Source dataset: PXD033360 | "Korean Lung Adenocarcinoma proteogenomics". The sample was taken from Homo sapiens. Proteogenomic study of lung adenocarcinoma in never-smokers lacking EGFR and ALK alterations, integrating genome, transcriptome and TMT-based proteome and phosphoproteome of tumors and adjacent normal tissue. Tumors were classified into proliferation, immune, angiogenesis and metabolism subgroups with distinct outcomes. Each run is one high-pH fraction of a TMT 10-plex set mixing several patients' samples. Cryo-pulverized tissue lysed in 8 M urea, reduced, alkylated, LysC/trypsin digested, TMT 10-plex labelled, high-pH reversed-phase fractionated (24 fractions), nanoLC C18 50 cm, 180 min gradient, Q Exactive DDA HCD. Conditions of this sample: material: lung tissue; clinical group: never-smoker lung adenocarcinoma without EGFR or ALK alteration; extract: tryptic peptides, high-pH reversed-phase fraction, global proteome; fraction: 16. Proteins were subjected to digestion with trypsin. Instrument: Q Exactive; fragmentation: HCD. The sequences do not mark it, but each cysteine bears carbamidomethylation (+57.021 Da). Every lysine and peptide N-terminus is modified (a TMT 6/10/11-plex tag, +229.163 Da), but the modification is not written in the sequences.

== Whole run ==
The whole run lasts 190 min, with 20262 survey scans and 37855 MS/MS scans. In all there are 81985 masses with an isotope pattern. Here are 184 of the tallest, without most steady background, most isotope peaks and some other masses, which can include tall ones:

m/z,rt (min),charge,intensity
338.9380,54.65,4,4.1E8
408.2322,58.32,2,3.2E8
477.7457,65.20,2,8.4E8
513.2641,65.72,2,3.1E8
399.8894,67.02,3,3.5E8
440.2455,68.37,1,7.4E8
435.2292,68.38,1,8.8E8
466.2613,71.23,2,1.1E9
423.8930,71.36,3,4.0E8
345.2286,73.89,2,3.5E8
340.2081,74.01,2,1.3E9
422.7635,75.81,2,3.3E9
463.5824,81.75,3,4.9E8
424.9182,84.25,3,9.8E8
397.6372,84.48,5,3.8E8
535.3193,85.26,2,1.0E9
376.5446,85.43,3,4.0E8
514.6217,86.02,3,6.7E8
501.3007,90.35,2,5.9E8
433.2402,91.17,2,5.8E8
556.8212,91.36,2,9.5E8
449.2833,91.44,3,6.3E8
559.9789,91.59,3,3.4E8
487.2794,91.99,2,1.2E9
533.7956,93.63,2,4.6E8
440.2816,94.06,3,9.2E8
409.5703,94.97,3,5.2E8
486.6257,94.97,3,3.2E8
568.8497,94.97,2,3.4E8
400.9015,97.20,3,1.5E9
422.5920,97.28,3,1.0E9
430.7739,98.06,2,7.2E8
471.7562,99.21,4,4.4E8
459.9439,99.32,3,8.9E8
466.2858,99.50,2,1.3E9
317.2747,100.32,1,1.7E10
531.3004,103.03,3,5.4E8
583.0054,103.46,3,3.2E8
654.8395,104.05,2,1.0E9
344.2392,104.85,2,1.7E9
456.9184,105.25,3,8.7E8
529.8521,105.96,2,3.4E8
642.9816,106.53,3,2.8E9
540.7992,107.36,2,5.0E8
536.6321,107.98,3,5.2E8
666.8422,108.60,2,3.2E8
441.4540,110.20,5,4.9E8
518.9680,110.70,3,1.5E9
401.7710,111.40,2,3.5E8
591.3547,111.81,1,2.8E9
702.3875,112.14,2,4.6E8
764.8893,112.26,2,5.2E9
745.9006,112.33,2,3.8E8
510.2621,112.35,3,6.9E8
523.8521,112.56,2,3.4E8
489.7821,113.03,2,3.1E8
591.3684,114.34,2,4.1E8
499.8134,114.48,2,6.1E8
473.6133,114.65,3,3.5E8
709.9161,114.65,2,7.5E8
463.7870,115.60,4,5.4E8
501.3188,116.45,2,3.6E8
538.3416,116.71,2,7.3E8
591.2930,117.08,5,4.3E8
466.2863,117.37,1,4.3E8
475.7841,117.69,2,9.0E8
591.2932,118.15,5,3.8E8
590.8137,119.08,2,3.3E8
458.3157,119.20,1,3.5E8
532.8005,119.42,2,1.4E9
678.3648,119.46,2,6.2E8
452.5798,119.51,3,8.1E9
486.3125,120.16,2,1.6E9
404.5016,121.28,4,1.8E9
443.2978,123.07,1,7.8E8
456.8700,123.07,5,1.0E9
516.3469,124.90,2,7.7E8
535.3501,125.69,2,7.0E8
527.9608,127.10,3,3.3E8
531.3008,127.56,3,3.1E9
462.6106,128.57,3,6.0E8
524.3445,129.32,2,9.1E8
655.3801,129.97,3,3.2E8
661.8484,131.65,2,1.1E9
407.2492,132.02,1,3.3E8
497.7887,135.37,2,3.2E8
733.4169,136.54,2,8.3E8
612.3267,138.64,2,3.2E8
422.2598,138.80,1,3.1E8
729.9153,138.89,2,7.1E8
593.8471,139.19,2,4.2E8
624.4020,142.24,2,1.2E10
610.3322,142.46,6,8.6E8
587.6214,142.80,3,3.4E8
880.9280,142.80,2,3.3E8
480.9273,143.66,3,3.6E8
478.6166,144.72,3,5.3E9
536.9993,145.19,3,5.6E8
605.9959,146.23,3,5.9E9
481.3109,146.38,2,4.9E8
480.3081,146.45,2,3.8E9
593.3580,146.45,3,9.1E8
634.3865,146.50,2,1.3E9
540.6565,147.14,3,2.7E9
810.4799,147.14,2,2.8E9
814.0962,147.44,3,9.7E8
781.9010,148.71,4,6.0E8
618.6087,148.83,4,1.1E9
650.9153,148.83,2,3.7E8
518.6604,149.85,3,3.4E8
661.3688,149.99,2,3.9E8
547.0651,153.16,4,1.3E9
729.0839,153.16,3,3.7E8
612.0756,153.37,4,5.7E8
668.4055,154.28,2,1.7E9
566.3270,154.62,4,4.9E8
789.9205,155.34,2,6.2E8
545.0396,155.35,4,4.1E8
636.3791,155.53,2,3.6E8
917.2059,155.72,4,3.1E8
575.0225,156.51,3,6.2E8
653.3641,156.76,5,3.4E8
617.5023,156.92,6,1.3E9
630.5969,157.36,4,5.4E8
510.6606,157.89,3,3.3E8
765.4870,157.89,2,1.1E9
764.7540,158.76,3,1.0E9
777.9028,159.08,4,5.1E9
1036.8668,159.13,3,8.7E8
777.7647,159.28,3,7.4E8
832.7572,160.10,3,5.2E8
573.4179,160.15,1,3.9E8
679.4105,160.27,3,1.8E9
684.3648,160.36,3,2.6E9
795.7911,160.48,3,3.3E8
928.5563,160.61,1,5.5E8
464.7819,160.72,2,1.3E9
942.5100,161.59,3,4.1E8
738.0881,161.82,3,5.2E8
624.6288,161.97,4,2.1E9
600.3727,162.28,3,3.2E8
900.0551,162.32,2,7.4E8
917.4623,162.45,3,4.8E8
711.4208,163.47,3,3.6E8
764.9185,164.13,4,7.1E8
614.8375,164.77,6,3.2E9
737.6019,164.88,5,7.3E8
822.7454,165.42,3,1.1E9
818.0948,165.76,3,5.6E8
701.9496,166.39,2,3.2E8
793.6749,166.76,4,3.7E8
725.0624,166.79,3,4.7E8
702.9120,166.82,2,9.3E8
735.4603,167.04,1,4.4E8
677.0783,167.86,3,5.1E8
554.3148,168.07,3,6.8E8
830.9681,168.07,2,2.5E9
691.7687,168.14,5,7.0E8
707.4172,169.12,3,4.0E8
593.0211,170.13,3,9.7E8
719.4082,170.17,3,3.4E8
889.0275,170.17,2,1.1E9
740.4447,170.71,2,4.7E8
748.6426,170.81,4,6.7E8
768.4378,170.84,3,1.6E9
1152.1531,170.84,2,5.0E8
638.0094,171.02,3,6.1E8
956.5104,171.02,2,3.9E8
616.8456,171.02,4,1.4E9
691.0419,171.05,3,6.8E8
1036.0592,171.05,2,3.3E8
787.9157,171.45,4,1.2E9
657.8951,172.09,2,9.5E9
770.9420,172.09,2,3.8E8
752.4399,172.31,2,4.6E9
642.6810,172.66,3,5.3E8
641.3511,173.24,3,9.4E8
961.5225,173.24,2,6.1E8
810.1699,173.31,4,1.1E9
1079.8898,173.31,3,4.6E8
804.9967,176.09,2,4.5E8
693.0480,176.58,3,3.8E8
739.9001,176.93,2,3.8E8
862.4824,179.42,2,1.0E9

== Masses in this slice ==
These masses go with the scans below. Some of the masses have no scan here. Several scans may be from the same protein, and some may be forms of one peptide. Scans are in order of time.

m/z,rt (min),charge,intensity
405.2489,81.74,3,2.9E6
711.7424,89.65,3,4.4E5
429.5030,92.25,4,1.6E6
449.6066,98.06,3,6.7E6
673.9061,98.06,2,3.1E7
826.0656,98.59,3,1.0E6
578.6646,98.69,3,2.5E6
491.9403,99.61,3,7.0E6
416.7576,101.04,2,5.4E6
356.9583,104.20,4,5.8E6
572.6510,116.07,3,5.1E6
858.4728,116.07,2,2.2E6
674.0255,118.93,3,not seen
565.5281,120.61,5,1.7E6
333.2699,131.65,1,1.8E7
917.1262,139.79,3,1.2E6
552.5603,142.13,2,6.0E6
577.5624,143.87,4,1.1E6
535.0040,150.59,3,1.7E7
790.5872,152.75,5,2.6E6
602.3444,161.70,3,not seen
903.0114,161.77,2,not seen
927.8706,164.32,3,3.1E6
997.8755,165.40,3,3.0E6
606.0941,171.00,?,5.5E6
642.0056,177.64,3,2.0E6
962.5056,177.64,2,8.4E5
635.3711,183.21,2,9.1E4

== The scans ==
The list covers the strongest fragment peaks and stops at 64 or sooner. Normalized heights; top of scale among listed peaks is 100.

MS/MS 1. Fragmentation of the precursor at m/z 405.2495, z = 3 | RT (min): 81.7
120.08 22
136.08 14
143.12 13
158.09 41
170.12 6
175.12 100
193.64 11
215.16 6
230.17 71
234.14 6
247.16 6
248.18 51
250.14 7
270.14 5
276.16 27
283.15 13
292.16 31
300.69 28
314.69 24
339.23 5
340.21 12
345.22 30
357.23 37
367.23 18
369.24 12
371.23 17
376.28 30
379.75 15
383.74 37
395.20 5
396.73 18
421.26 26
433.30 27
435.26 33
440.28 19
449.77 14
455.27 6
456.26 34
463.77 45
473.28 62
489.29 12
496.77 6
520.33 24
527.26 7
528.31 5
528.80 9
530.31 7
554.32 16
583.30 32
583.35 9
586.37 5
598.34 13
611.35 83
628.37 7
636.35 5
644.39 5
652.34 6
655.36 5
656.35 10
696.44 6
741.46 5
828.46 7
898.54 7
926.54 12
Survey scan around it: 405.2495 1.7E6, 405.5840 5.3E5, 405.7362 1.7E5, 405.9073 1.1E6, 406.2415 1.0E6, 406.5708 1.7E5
Candidate: RANGIQGLR
Probability correct: 0.99
Fragment ions: 158.09 y1-NH3; 175.12 y1; 193.64 b1(2+); 230.17 intact tag; 314.69 b4(2+); 345.22 y3; 371.23 b5(2+); 435.26 b6(2+); 440.28 b2-NH3; 455.27 y4-H2O; 456.26 y4-NH3; 463.77 b7(2+); 473.28 y4; 554.32 b3-NH3; 586.37 y5; 611.35 b4-NH3; 628.37 b4; 741.46 b5; 828.46 y8; 898.54 a7; 926.54 b7

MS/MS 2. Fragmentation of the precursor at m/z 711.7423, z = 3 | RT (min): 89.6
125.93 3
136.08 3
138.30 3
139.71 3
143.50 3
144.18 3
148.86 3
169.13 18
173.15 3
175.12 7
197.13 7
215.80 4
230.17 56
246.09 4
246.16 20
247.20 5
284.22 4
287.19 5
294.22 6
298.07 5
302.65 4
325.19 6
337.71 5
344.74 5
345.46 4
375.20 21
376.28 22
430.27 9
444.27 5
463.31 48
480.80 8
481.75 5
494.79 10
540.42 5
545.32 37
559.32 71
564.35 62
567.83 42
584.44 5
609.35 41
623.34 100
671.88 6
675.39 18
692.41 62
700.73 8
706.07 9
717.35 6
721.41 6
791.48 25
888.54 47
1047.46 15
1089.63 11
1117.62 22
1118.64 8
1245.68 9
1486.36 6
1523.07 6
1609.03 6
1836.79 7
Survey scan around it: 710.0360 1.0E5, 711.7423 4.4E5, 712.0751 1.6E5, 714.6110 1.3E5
Candidate: KEGNTEQPVQTSK
Probability correct: 0.99
Fragment ions: 169.13 int(PV-CO); 197.13 int(PV); 230.17 intact tag; 294.22 b1(2+); 325.19 int(QPV); 337.71 y4-H2O(2+); 376.28 y1; 444.27 b4(2+); 463.31 y2; 494.79 b5(2+); 559.32 b6(2+); 564.35 y3; 623.34 b7(2+); 671.88 b8(2+); 675.39 y4-NH3; 692.41 y4; 706.07 p-NH3(3+); 721.41 b9(2+); 791.48 y5; 888.54 y6; 1089.63 a6; 1117.62 b6; 1245.68 b7

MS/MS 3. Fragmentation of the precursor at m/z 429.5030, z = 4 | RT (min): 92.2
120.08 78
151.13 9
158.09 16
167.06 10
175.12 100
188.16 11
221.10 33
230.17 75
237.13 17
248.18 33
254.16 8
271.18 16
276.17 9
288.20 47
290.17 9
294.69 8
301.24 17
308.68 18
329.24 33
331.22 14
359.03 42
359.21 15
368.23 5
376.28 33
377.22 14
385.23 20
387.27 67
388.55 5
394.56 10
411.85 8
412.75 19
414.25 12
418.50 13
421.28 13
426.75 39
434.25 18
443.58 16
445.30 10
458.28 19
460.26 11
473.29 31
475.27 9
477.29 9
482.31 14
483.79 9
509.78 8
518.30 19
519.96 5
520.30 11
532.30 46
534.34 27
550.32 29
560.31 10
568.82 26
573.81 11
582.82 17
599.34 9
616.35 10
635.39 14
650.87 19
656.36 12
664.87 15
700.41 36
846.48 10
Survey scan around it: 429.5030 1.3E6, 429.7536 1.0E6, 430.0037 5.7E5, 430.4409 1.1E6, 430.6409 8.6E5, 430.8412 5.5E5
Candidate: TERPRPNTFVIR
Probability correct: 0.99
Fragment ions: 120.08 imm. F; 158.09 y1-NH3; 175.12 y1; 230.17 intact tag; 254.16 int(RP); 271.18 y2-NH3; 288.20 y2; 308.68 b3(2+); 331.22 b1; 387.27 y3; 394.56 b8(3+); 426.75 b5-NH3(2+); 443.58 b9(3+); 460.26 b2; 475.27 b6-NH3(2+); 483.79 b6(2+); 532.30 b7-NH3(2+); 534.34 y4; 550.32 y9(2+); 582.82 b8-NH3(2+); 599.34 b3-NH3; 635.39 y5; 656.36 b9-NH3(2+); 664.87 b9(2+); 846.48 y7

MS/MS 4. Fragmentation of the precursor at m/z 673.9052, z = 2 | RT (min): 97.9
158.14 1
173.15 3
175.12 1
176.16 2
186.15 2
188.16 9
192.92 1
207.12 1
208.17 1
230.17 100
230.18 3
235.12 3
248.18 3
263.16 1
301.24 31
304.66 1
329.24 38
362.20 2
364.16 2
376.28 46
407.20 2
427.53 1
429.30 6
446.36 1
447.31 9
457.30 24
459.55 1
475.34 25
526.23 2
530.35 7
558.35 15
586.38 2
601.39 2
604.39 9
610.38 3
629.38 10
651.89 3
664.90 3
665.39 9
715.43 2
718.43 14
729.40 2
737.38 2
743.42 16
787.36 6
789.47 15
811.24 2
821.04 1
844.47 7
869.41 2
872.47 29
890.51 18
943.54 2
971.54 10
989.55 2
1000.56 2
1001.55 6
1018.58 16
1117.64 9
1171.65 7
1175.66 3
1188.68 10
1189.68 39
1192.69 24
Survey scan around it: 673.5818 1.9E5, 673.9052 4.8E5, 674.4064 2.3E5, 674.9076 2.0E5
Candidate: VQTANEVK
Probability correct: 0.99
Fragment ions: 230.17 intact tag; 301.24 a1; 329.24 b1; 376.28 y1; 429.30 a2; 457.30 b2; 475.34 y2; 530.35 a3; 558.35 b3; 586.38 y3-H2O; 601.39 a4; 604.39 y3; 629.38 b4; 664.90 p-H2O(2+); 665.39 p-NH3(2+); 715.43 a5; 718.43 y4; 743.42 b5; 789.47 y5; 844.47 a6; 872.47 b6; 890.51 y6; 943.54 a7; 971.54 b7; 1000.56 y7-H2O; 1001.55 y7-NH3; 1018.58 y7

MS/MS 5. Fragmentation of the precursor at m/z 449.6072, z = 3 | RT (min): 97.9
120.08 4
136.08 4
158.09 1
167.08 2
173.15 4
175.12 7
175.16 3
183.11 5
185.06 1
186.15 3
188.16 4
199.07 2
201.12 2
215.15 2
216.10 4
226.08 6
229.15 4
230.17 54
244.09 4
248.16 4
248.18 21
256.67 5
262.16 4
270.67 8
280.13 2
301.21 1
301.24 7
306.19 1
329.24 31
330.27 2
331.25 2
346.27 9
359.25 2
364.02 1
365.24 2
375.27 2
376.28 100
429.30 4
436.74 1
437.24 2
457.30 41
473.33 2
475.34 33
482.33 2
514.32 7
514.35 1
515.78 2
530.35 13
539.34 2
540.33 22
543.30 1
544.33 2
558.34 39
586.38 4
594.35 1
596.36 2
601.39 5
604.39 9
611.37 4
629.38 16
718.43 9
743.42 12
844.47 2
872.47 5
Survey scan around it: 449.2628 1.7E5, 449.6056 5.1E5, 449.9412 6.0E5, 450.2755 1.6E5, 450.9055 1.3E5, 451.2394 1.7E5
Same neutral mass as scan 4, at another charge and at about the same time. Shared peaks include that scan's b3, b4, b5, b6, y1, y2, y3 and y4.
Candidate: VQTANEVK
Probability correct: 0.99
Fragment ions: 216.10 int(NE-CO); 226.08 int(NE-H2O); 230.17 intact tag; 244.09 int(NE); 301.24 a1; 329.24 b1; 359.25 y1-NH3; 376.28 y1; 429.30 a2; 457.30 b2; 475.34 y2; 530.35 a3; 540.33 b3-H2O; 558.34 b3; 586.38 y3-H2O; 601.39 a4; 604.39 y3; 611.37 b4-H2O; 629.38 b4; 718.43 y4; 743.42 b5; 844.47 a6; 872.47 b6

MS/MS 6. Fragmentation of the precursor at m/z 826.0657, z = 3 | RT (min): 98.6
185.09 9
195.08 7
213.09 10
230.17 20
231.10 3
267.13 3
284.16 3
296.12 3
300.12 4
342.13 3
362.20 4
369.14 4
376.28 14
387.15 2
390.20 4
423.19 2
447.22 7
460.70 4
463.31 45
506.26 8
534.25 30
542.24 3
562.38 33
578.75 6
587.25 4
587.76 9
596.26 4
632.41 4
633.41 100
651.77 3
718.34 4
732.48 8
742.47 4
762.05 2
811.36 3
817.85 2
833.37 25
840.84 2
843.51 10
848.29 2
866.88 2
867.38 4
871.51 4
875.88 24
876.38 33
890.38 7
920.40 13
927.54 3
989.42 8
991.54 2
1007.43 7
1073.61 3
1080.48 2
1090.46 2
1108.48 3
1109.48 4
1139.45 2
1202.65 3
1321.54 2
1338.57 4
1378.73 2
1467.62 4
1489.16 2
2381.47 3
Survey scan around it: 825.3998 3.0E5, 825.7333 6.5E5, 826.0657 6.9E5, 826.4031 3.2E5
Candidate: CGSPSDSSTTEEM[Oxidation]EVAVSK isolated at M+1
Probability correct: 0.90
Fragment ions: 185.09 int(SP); 213.09 int(TE-H2O); 230.17 intact tag; 231.10 int(TE); 300.12 int(PSD); 362.20 a1; 376.28 y1; 387.15 int(SPSD); 390.20 b1; 447.22 b2; 463.31 y2; 506.26 a3; 534.25 b3; 562.38 y3; 633.41 y4; 718.34 b5; 732.48 y5; 833.37 b6; 843.51 y6-H2O; 920.40 b7; 989.42 b8-H2O; 991.54 y7-NH3; 1007.43 b8; 1080.48 a9; 1090.46 b9-H2O; 1108.48 b9; 1109.48 b9 M+1; 1202.65 y9-CH4SO; 1338.57 b11; 1467.62 b12

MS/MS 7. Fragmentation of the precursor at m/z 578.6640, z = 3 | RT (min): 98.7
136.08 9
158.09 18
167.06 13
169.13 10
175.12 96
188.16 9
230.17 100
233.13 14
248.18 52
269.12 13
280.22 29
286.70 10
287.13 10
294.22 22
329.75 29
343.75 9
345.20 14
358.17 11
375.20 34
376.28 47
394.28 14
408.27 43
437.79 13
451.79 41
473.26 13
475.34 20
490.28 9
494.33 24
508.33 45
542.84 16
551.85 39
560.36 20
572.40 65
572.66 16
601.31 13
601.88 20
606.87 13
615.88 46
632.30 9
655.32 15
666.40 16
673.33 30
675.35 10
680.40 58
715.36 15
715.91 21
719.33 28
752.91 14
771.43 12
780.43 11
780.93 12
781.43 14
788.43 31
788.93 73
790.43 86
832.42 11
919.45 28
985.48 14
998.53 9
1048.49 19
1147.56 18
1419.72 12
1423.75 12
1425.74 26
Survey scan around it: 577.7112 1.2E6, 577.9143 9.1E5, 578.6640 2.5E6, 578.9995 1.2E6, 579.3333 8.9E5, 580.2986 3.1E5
Candidate: KVESLSQEAER
Probability correct: 0.99
Fragment ions: 158.09 y1-NH3; 175.12 y1; 230.17 intact tag; 287.13 y2-NH3; 294.22 b1(2+); 343.75 b2(2+); 358.17 y3-NH3; 375.20 y3; 408.27 b3(2+); 451.79 b4(2+); 508.33 b5(2+); 542.84 b6-H2O(2+); 551.85 b6(2+); 572.66 p-H2O(3+); 606.87 b7-H2O(2+); 615.88 b7(2+); 632.30 y5; 680.40 b8(2+); 715.91 b9(2+); 719.33 y6; 771.43 b10-H2O(2+); 780.43 b10(2+); 780.93 b10(2+) M+1; 781.43 b10(2+) M+2; 832.42 y7; 919.45 y8; 1048.49 y9; 1147.56 y10

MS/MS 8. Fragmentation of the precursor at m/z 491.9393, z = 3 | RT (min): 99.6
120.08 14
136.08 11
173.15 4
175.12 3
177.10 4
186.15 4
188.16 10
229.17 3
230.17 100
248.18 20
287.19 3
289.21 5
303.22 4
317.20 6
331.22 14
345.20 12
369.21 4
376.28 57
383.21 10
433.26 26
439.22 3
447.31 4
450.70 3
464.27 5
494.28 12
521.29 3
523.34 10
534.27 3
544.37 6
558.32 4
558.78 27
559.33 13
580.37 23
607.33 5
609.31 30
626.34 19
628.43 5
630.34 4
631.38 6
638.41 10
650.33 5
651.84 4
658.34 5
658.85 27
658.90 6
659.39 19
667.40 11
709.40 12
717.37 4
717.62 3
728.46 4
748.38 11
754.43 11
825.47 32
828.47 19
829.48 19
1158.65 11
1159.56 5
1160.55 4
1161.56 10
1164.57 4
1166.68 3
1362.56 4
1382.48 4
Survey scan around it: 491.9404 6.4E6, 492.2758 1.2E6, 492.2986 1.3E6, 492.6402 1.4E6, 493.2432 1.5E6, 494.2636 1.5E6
Candidate: TYDREGFK
Probability correct: 0.99
Fragment ions: 120.08 imm. F; 136.08 imm. Y; 230.17 intact tag; 303.22 a1; 331.22 b1; 376.28 y1; 383.21 b4(2+); 433.26 y5(2+); 439.22 b5-NH3(2+); 494.28 b2; 523.34 y2; 580.37 y3; 609.31 b3; 709.40 y4; 748.38 b4-NH3

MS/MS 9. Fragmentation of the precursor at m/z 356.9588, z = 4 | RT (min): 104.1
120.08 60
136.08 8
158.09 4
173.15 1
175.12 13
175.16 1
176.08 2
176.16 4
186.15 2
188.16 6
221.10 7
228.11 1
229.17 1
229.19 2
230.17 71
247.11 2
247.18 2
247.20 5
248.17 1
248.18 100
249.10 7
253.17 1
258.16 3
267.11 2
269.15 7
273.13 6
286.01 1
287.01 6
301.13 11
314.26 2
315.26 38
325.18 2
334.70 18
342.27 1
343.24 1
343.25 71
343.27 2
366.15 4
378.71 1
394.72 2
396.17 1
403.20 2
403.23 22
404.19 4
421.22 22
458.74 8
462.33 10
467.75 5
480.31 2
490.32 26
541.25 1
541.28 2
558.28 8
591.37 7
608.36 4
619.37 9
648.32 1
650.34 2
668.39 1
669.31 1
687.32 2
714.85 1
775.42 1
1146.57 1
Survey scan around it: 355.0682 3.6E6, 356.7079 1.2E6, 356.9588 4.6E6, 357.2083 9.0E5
Candidate: unknown

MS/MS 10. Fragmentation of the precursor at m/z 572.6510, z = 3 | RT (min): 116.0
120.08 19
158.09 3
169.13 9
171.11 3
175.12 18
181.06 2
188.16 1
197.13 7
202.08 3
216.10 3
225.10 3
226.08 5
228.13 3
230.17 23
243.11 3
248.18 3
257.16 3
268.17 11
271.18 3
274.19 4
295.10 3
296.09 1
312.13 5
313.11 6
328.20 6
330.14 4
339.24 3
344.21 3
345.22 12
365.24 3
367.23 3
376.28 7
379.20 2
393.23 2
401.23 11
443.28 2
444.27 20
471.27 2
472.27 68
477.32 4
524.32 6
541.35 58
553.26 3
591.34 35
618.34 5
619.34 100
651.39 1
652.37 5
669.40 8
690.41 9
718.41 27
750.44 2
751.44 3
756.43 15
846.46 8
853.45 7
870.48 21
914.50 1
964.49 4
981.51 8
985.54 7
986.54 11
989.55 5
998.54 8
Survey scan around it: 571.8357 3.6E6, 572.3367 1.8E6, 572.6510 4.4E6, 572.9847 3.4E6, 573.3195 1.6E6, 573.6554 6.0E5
Candidate: GGGAFVQNSQPVAVR
Probability correct: 0.99
Fragment ions: 120.08 imm. F; 158.09 y1-NH3; 169.13 int(PV-CO); 171.11 int(VA); 175.12 y1; 197.13 int(PV); 202.08 int(NS); 216.10 int(SQ); 228.13 int(VQ); 230.17 intact tag; 243.11 int(QN); 257.16 y2-NH3; 268.17 int(PVA); 271.18 y5(2+); 274.19 y2; 312.13 int(QNS-H2O); 328.20 y3-NH3; 330.14 int(QNS); 344.21 b2; 345.22 y3; 367.23 int(PVAV); 401.23 b3; 444.27 a4; 472.27 b4; 524.32 y5-NH3; 541.35 y5; 591.34 a5; 619.34 b5; 652.37 y6-NH3; 669.40 y6; 690.41 a6; 718.41 b6; 756.43 y7; 846.46 b7; 853.45 y8-NH3; 870.48 y8; 981.51 y9-NH3; 998.54 y9

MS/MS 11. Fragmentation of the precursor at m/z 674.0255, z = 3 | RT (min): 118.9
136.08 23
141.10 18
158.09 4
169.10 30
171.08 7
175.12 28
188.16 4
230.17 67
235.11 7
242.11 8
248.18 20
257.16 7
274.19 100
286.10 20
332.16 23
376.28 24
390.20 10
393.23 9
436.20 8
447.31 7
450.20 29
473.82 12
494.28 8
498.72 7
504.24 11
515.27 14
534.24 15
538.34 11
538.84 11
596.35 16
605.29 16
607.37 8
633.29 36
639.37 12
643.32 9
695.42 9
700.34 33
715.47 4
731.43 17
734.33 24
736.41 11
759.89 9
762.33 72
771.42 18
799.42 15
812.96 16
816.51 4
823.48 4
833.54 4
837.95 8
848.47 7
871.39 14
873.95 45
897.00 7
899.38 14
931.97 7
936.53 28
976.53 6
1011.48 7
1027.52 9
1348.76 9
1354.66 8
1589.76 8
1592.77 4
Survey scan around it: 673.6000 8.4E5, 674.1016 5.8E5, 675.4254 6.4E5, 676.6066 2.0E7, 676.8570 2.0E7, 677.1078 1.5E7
Candidate: YTLETRPNQEGIDVR
Probability correct: 0.99
Fragment ions: 136.08 imm. Y; 158.09 y1-NH3; 175.12 y1; 230.17 intact tag; 257.16 y2-NH3; 274.19 y2; 393.23 b1; 494.28 b2; 607.37 b3; 736.41 b4; 759.89 b11(2+); 873.95 b13(2+); 976.53 b6-NH3; 1027.52 y9
Further peaks fit a co-eluting peptide: CNEEHPAYLASDEITTVRK, charge 4, m/z 673.60; its peaks: 376.28 y1; 504.24 b2; 633.29 b3; 762.33 b4; 833.54 y5; 899.38 b5; 1348.76 y10

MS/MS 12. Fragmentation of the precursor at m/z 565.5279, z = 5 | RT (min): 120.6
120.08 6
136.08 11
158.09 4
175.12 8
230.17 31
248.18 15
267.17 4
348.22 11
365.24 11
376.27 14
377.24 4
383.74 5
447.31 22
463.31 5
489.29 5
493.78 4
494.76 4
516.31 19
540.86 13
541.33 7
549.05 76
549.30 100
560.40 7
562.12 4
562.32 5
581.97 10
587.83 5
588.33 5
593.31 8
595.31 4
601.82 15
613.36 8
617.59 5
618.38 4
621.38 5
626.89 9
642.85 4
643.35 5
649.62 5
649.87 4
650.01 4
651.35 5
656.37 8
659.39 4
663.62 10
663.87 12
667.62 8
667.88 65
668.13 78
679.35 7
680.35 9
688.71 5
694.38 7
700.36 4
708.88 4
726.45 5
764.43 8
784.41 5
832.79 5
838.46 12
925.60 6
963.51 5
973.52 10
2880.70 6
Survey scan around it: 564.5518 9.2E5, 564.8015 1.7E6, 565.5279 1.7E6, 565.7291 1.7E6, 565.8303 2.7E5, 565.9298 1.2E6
Candidate: FRPLNESEVNRGDKYIAK
Probability correct: 0.99
Fragment ions: 120.08 imm. F; 136.08 imm. Y; 230.17 intact tag; 267.17 b2(2+); 376.27 y1; 377.24 b1; 447.31 y2; 493.78 b6(2+); 516.31 b2-NH3; 540.86 y5(2+); 541.33 y10(3+); 560.40 y3; 562.12 p-NH3(5+); 562.32 p-NH3(5+) M+1; 581.97 b13(3+); 601.82 b8(2+); 613.36 y12(3+); 626.89 y7(2+); 651.35 b9(2+); 656.37 y13(3+); 694.38 y14(3+); 726.45 b4-NH3; 764.43 y16(3+)

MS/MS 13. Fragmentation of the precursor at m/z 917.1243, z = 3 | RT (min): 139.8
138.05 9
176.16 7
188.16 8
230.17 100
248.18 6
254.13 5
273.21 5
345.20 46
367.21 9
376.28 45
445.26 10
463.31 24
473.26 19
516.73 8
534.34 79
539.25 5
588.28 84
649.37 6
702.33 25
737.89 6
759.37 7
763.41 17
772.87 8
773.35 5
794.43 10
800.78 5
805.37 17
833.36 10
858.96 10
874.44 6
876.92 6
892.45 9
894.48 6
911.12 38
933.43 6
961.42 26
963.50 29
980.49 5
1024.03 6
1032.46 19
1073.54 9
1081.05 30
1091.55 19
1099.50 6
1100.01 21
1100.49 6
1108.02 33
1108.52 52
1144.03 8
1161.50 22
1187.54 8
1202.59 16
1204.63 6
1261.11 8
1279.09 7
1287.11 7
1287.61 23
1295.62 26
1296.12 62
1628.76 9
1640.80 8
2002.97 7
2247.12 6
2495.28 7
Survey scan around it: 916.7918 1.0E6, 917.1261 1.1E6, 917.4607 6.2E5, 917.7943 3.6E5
Candidate: DQDNMQAELNRLQAENDASK isolated at M+1
Probability correct: 0.99
Fragment ions: 230.17 intact tag; 345.20 b1; 376.28 y1; 445.26 a2; 463.31 y2; 473.26 b2; 534.34 y3; 588.28 b3; 649.37 y4; 702.33 b4; 737.89 y11(2+); 759.37 y18(3+); 763.41 y5; 772.87 b11(2+); 794.43 y12(2+); 805.37 a5; 833.36 b5; 858.96 y13(2+); 874.44 y6-H2O; 892.45 y6; 894.48 y14(2+); 911.12 p-NH3(3+); 933.43 a6; 961.42 b6; 963.50 y7; 1024.03 y16(2+); 1032.46 b7; 1073.54 y8-H2O; 1081.05 y17(2+); 1091.55 y8; 1099.50 b17-NH3(2+); 1100.01 b17-NH3(2+) M+1; 1108.02 b17(2+); 1108.52 b17(2+) M+1; 1161.50 b8; 1202.59 y19(2+); 1204.63 y9; 1640.80 b12-NH3

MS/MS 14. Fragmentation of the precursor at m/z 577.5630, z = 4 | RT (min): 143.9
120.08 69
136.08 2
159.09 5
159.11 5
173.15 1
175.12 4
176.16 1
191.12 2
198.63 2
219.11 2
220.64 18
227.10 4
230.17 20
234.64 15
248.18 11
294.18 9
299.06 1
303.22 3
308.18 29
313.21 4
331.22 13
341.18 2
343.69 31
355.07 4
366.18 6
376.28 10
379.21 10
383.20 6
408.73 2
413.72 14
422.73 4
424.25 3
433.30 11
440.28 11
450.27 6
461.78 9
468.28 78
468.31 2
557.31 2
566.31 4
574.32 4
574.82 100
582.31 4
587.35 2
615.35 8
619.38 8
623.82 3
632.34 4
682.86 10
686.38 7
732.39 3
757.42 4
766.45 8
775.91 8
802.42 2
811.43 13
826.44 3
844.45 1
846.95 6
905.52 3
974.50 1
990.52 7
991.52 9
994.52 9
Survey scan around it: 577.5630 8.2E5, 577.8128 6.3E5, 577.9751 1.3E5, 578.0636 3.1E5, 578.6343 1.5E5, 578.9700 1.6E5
Candidate: THFAASVTDPERFWGK
Probability correct: 0.99
Fragment ions: 120.08 imm. F; 159.09 imm. W; 191.12 int(FA-CO); 219.11 int(FA); 227.10 int(PE); 230.17 intact tag; 234.64 b2(2+); 303.22 a1; 308.18 b3(2+); 331.22 b1; 343.69 b4(2+); 376.28 y1; 379.21 b5(2+); 383.20 int(PER); 413.72 b6-H2O(2+); 422.73 b6(2+); 433.30 y2; 440.28 a2; 450.27 b2-H2O; 461.78 y5(2+); 468.28 b2; 566.31 y7-NH3(2+); 574.82 y7(2+); 587.35 a3; 615.35 b3; 619.38 y3; 623.82 y8-NH3(2+); 632.34 y8(2+); 682.86 y9(2+); 686.38 b4; 732.39 y10(2+); 757.42 b5; 766.45 y4; 775.91 y11(2+); 802.42 y12-H2O(2+); 811.43 y12(2+); 826.44 b6-H2O; 844.45 b6; 846.95 y13(2+); 905.52 y5-NH3

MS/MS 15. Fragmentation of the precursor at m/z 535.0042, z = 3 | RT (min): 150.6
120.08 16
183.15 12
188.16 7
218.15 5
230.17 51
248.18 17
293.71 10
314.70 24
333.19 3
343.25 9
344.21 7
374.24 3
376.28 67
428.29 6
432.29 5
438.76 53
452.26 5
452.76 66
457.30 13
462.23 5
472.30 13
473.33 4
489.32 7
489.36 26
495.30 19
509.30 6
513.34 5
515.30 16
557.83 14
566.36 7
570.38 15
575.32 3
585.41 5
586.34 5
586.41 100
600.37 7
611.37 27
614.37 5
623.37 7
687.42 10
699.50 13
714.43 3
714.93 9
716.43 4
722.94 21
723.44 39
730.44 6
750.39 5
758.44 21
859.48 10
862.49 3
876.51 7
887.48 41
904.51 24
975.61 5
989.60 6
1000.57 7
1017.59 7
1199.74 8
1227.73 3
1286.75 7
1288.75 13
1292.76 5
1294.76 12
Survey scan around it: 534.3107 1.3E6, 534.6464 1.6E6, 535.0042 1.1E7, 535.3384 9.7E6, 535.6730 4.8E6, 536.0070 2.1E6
Candidate: LERFEIPIK
Probability correct: 0.99
Fragment ions: 120.08 imm. F; 230.17 intact tag; 293.71 y3(2+); 314.70 b3(2+); 343.25 b1; 376.28 y1; 452.76 b5(2+); 472.30 b2; 489.36 y2; 509.30 b6(2+); 557.83 b7(2+); 566.36 y7(2+); 586.41 y3; 611.37 b3-NH3; 614.37 b8(2+); 699.50 y4; 758.44 b4-NH3; 876.51 a5; 887.48 b5-NH3; 904.51 b5; 975.61 y6; 989.60 a6; 1000.57 b6-NH3; 1017.59 b6; 1199.74 a8; 1227.73 b8
Further peaks fit a co-eluting peptide: NLLLSGAQLEASR, charge 3, m/z 534.31; its peaks: 333.19 y3; 457.30 b2; 462.23 y4; 570.38 b3; 575.32 y5

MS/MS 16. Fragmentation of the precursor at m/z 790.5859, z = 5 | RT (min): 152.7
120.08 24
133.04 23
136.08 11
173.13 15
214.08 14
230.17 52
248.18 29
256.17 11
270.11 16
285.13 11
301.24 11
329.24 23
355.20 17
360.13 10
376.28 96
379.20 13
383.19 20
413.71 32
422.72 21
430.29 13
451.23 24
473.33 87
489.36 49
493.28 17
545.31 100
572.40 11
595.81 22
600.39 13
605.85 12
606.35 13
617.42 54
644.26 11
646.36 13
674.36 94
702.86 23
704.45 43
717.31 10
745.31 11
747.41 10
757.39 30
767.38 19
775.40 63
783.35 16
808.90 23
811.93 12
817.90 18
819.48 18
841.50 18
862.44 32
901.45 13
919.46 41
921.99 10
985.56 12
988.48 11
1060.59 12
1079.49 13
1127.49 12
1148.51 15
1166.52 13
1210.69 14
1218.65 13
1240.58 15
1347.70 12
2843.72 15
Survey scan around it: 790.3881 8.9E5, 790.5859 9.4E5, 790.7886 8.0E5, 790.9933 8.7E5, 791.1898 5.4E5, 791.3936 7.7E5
Candidate: VTDETSGCSLTCAQFHPDGLIFGTGTM[Oxidation]DSQIK isolated at M+1
Probability correct: 0.75
Not ruled out: VTDETSGCSLTCAQFHP[Oxidation]DGLIFGTGTMDSQIK isolated at M+1 (prob. 0.15)
These differ only in where the modification sits.
Fragment ions (best match): 120.08 imm. F; 133.04 imm. C(cam); 230.17 intact tag; 270.11 int(PDG); 285.13 int(FH); 301.24 a1; 329.24 b1; 360.13 int(CAQ); 376.28 y1; 383.19 int(PDGL); 430.29 b2; 489.36 y2; 545.31 b3; 600.39 y3-NH3; 617.42 y3; 646.36 a4; 674.36 b4; 704.45 y4; 747.41 a5; 757.39 b5-H2O; 775.40 b5; 819.48 y5; 862.44 b6; 901.45 b7-H2O; 919.46 b7; 1060.59 y8-CH4SO; 1079.49 b8; 1148.51 b9-H2O; 1166.52 b9; 1218.65 y10-CH4SO

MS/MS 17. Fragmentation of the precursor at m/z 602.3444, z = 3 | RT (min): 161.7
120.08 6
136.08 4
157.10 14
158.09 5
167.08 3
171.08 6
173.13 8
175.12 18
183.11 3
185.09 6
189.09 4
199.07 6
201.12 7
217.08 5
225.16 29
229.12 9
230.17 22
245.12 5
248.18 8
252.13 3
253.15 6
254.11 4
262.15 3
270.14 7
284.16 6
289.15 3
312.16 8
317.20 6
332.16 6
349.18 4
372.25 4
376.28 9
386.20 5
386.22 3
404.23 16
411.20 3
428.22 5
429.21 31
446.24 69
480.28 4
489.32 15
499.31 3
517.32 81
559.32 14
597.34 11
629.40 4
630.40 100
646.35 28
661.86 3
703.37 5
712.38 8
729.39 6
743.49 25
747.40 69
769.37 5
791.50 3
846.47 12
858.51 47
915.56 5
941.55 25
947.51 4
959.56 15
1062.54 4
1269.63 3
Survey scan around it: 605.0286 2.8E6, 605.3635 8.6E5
Candidate: SSLLLDTVTSIPSSR
Probability correct: 0.99
Fragment ions: 157.10 int(PS-CO); 158.09 y1-NH3; 167.08 int(PS-H2O); 171.08 int(TS-H2O); 173.13 int(SL-CO); 175.12 y1; 183.11 int(SL-H2O); 185.09 int(PS); 189.09 int(TS); 199.07 int(DT-H2O); 201.12 int(SL); 217.08 int(DT); 229.12 int(LD); 230.17 intact tag; 245.12 y2-NH3; 262.15 y2; 317.20 b1; 332.16 y3-NH3; 349.18 y3; 386.22 b2-H2O; 404.23 b2; 428.22 y4-H2O; 429.21 y4-NH3; 446.24 y4; 489.32 a3; 499.31 b3-H2O; 517.32 b3; 559.32 y5; 630.40 b4; 646.35 y6; 729.39 y7-H2O; 743.49 b5; 747.40 y7; 846.47 y8; 858.51 b6; 941.55 b7-H2O; 947.51 y9; 959.56 b7; 1062.54 y10

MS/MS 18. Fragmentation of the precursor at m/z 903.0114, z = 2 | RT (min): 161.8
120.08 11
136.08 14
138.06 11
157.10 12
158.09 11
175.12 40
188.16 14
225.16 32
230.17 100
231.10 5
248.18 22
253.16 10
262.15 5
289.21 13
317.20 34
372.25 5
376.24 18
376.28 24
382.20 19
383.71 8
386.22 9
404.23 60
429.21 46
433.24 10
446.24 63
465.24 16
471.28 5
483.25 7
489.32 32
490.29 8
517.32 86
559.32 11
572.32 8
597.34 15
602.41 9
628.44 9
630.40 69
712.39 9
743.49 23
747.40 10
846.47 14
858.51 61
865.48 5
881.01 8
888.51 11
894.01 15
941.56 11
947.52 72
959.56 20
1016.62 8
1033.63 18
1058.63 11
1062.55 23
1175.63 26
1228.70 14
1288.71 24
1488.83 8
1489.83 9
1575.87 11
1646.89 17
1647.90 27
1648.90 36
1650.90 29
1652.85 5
The same neutral mass as scan 17, in a different charge state and at about the same time. Shared peaks include that scan's y1, y2, y4, y5, y7, y8, y9 and y10.
Candidate: SSLLLDTVTSIPSSR
Probability correct: 0.99
Fragment ions: 158.09 y1-NH3; 175.12 y1; 230.17 intact tag; 262.15 y2; 289.21 a1; 317.20 b1; 376.24 a2; 386.22 b2-H2O; 404.23 b2; 429.21 y4-NH3; 446.24 y4; 489.32 a3; 517.32 b3; 559.32 y5; 602.41 a4; 630.40 b4; 743.49 b5; 747.40 y7; 846.47 y8; 858.51 b6; 894.01 p-H2O(2+); 941.56 b7-H2O; 947.52 y9; 959.56 b7; 1058.63 b8; 1062.55 y10; 1175.63 y11; 1228.70 b10-H2O; 1288.71 y12; 1488.83 y14; 1489.83 y14 M+1

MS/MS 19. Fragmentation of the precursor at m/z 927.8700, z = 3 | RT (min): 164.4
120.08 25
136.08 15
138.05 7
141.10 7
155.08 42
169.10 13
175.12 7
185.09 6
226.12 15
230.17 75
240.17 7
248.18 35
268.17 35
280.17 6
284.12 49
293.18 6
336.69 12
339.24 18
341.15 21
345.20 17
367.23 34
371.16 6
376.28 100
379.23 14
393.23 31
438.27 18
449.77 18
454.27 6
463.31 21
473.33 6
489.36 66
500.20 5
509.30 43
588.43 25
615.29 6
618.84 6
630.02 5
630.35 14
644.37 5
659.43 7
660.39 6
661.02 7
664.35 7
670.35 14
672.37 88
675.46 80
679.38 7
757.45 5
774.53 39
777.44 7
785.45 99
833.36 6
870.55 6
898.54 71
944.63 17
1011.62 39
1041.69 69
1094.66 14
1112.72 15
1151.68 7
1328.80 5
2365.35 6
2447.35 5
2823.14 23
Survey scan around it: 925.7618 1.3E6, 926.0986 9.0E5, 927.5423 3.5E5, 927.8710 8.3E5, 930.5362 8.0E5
Candidate: HAAYILLTGPADSEAPGLVSVIK isolated at M+1
Probability correct: 0.99
Fragment ions: 136.08 imm. Y; 141.10 int(PA-CO); 155.08 int(GP); 169.10 int(PA); 226.12 int(GPA); 230.17 intact tag; 268.17 int(PGL); 284.12 int(PAD); 336.69 b4(2+); 341.15 int(GPAD); 367.23 b1; 371.16 int(PADS); 376.28 y1; 393.23 b5(2+); 438.27 b2; 449.77 b6(2+); 454.27 int(PGLVS); 489.36 y2; 500.20 int(PADSE); 509.30 b3; 588.43 y3; 644.37 a4; 660.39 b11-H2O(2+); 672.37 b4; 675.46 y4; 757.45 a5; 774.53 y5; 785.45 b5; 898.54 b6; 944.63 y7; 1011.62 b7; 1041.69 y8; 1094.66 b8-H2O; 1112.72 y9; 1151.68 b9-H2O; 1328.80 y11

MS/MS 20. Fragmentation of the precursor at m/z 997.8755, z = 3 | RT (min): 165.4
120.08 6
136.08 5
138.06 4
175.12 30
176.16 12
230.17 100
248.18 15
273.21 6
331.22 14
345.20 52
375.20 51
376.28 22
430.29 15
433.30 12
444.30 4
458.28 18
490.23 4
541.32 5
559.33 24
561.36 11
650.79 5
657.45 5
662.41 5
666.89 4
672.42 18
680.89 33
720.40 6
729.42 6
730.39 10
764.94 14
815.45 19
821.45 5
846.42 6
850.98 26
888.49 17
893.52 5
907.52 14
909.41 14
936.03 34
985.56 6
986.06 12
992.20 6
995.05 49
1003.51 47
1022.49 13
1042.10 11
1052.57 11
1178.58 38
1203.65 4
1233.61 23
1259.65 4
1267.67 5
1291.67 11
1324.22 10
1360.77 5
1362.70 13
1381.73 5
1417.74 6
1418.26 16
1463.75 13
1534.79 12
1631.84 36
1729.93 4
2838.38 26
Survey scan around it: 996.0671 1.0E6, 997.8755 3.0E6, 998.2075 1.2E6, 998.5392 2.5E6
Candidate: DITLTN[Deamidated]DKPATAIGVIGNFTDAER
Probability correct: 0.98
Fragment ions: 120.08 imm. F; 175.12 y1; 230.17 intact tag; 345.20 b1; 375.20 y3; 430.29 a2; 458.28 b2; 490.23 y4; 541.32 b3-H2O; 559.33 b3; 672.42 b4; 680.89 b8(2+); 729.42 b9(2+); 764.94 b10(2+); 815.45 b11(2+); 850.98 b12(2+); 888.49 b6; 907.52 b13(2+); 909.41 y8; 936.03 b14(2+); 985.56 b15(2+); 986.06 b15(2+) M+1; 992.20 p-NH3(3+); 995.05 y17(2+); 1003.51 b7; 1022.49 y9; 1042.10 b16(2+); 1052.57 y18(2+); 1178.58 y11; 1267.67 y22(2+); 1291.67 y12; 1324.22 y23(2+); 1360.77 b8; 1362.70 y13; 1463.75 y14; 1534.79 y15; 1631.84 y16

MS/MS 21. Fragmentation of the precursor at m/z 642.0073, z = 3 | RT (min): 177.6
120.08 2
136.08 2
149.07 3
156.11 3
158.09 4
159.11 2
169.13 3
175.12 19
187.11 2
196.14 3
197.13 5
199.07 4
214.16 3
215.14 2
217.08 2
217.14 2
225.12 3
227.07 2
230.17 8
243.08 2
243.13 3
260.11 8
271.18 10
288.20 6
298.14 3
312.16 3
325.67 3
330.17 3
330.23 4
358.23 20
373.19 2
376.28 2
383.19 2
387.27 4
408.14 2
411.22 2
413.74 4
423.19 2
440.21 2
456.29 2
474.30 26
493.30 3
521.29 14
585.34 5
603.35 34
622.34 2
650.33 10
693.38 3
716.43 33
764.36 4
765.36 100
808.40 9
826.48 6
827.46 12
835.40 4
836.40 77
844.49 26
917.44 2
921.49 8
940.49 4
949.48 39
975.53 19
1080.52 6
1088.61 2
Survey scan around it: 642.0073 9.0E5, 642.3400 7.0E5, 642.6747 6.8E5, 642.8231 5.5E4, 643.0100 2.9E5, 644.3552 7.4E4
Candidate: QYEDALMQLESVLR
Probability correct: 0.99
Fragment ions: 136.08 imm. Y; 158.09 y1-NH3; 159.11 int(SV-CO); 175.12 y1; 187.11 int(SV); 199.07 int(ES-H2O); 215.14 int(LE-CO); 217.08 int(ES); 225.12 int(LE-H2O); 230.17 intact tag; 243.13 int(LE); 260.11 int(MQ); 271.18 y2-NH3; 288.20 y2; 312.16 int(LES-H2O); 330.17 int(LES); 330.23 a1; 358.23 b1; 373.19 int(LMQ); 387.27 y3; 408.14 int(YED); 413.74 y7-H2O(2+); 456.29 y4-H2O; 474.30 y4; 493.30 a2; 521.29 b2; 585.34 y5-H2O; 603.35 y5; 622.34 a3; 650.33 b3; 716.43 y6; 765.36 b4; 808.40 a5; 826.48 y7-H2O; 827.46 y7-NH3; 836.40 b5; 844.49 y7; 921.49 a6; 949.48 b6; 975.53 y8; 1080.52 b7; 1088.61 y9

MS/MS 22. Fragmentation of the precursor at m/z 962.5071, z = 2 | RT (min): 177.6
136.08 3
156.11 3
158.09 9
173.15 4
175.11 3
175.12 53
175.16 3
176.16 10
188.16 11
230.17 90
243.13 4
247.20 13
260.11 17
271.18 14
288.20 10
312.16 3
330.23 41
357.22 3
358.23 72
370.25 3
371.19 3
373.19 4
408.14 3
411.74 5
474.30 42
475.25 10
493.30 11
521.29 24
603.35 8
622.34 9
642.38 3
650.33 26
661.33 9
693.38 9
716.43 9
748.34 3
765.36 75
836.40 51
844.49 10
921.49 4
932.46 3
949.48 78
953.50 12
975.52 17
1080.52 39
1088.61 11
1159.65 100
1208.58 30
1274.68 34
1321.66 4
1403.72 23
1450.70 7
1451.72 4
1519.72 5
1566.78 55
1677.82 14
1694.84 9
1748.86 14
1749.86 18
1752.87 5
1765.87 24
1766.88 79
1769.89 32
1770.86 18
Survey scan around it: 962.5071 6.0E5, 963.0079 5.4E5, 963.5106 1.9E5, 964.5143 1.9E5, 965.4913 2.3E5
Same neutral mass as scan 21, at another charge and at about the same time. Shared peaks include scan 21's y1, y2, y4, y5, y6, y7, y8 and y9.
Candidate: QYEDALMQLESVLR
Probability correct: 0.99
Fragment ions: 136.08 imm. Y; 158.09 y1-NH3; 175.12 y1; 230.17 intact tag; 243.13 int(LE); 260.11 int(MQ); 271.18 y2-NH3; 288.20 y2; 330.23 a1; 358.23 b1; 370.25 y3-NH3; 371.19 int(QLE); 373.19 int(LMQ); 408.14 int(YED); 474.30 y4; 493.30 a2; 521.29 b2; 603.35 y5; 622.34 a3; 650.33 b3; 716.43 y6; 748.34 b4-NH3; 765.36 b4; 836.40 b5; 844.49 y7; 921.49 a6; 932.46 b6-NH3; 949.48 b6; 953.50 p-H2O(2+); 975.52 y8; 1080.52 b7; 1088.61 y9; 1159.65 y10; 1208.58 b8; 1274.68 y11; 1321.66 b9; 1403.72 y12; 1450.70 b10; 1519.72 b11-H2O; 1566.78 y13

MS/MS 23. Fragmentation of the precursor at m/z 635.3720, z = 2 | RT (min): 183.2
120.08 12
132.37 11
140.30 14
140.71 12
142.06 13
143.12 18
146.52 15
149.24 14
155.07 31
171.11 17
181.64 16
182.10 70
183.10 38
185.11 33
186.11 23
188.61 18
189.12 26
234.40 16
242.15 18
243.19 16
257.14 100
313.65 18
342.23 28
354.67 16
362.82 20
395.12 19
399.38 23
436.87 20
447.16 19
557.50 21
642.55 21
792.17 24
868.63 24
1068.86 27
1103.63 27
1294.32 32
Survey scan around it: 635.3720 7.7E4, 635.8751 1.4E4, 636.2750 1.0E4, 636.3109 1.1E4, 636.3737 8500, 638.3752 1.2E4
Candidate: unidentified

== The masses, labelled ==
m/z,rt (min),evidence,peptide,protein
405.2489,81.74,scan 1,RANGIQGLR,IDE
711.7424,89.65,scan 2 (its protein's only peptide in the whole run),KEGNTEQPVQTSK,RCOR3 (rests on one peptide)
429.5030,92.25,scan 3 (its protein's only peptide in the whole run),TERPRPNTFVIR,AKT2 (rests on one peptide)
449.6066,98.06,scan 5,VQTANEVK,KIF5B
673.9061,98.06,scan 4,VQTANEVK,KIF5B
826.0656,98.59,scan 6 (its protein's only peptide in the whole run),CGSPSDSSTTEEM[Oxidation]EVAVSK isolated at M+1,AKT2 (rests on one peptide)
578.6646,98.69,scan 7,KVESLSQEAER,CHMP7
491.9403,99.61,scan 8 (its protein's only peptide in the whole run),TYDREGFK,NUDT4 (or a close relative) (rests on one peptide)
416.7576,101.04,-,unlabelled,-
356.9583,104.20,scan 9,unlabelled,-
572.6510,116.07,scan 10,GGGAFVQNSQPVAVR,KIF5B
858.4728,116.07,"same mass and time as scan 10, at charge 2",GGGAFVQNSQPVAVR,KIF5B
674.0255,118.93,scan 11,YTLETRPNQEGIDVR,IDE
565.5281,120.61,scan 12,FRPLNESEVNRGDKYIAK,KIF5B
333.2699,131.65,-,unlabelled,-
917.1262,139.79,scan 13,DQDNMQAELNRLQAENDASK isolated at M+1,KIF5B
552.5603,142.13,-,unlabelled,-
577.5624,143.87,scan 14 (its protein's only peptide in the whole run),THFAASVTDPERFWGK,ACSS3 (rests on one peptide)
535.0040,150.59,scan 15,LERFEIPIK,ACSL4
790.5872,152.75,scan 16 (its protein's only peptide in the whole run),VTDETSGCSLTCAQFHPDGLIFGTGTM[Oxidation]DSQIK isolated at M+1 (site uncertain),PRPF19 (rests on one peptide)
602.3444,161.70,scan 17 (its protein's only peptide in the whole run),SSLLLDTVTSIPSSR,MAP1A (rests on one peptide)
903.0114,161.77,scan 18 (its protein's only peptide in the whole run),SSLLLDTVTSIPSSR,MAP1A (rests on one peptide)
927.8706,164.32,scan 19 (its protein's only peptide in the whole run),HAAYILLTGPADSEAPGLVSVIK isolated at M+1,FAM234A (rests on one peptide)
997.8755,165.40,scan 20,DITLTN[Deamidated]DKPATAIGVIGNFTDAER,KIF5B
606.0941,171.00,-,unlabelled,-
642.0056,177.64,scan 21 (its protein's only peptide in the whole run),QYEDALMQLESVLR,CYP20A1 (rests on one peptide)
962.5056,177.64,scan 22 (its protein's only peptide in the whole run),QYEDALMQLESVLR,CYP20A1 (rests on one peptide)
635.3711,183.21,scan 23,unlabelled,-

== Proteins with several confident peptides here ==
- Scans 1 and 11: 2 peptides of Insulin-degrading enzyme (IDE, P14735). These scans cover residues 224-238 and 839-847 of its 1019 residues.
- Scans 3 and 6: 2 peptides of RAC-beta serine/threonine-protein kinase (AKT2, P31751). These scans cover residues 65-76 and 124-142 of its 481 residues.
- Scans 4, 5, 10, 12, 13 and 20: 5 peptides of Kinesin-1 heavy chain (KIF5B, P33176). These scans cover residues 15-32, 395-418, 466-485, 691-698 and 942-956 of its 963 residues.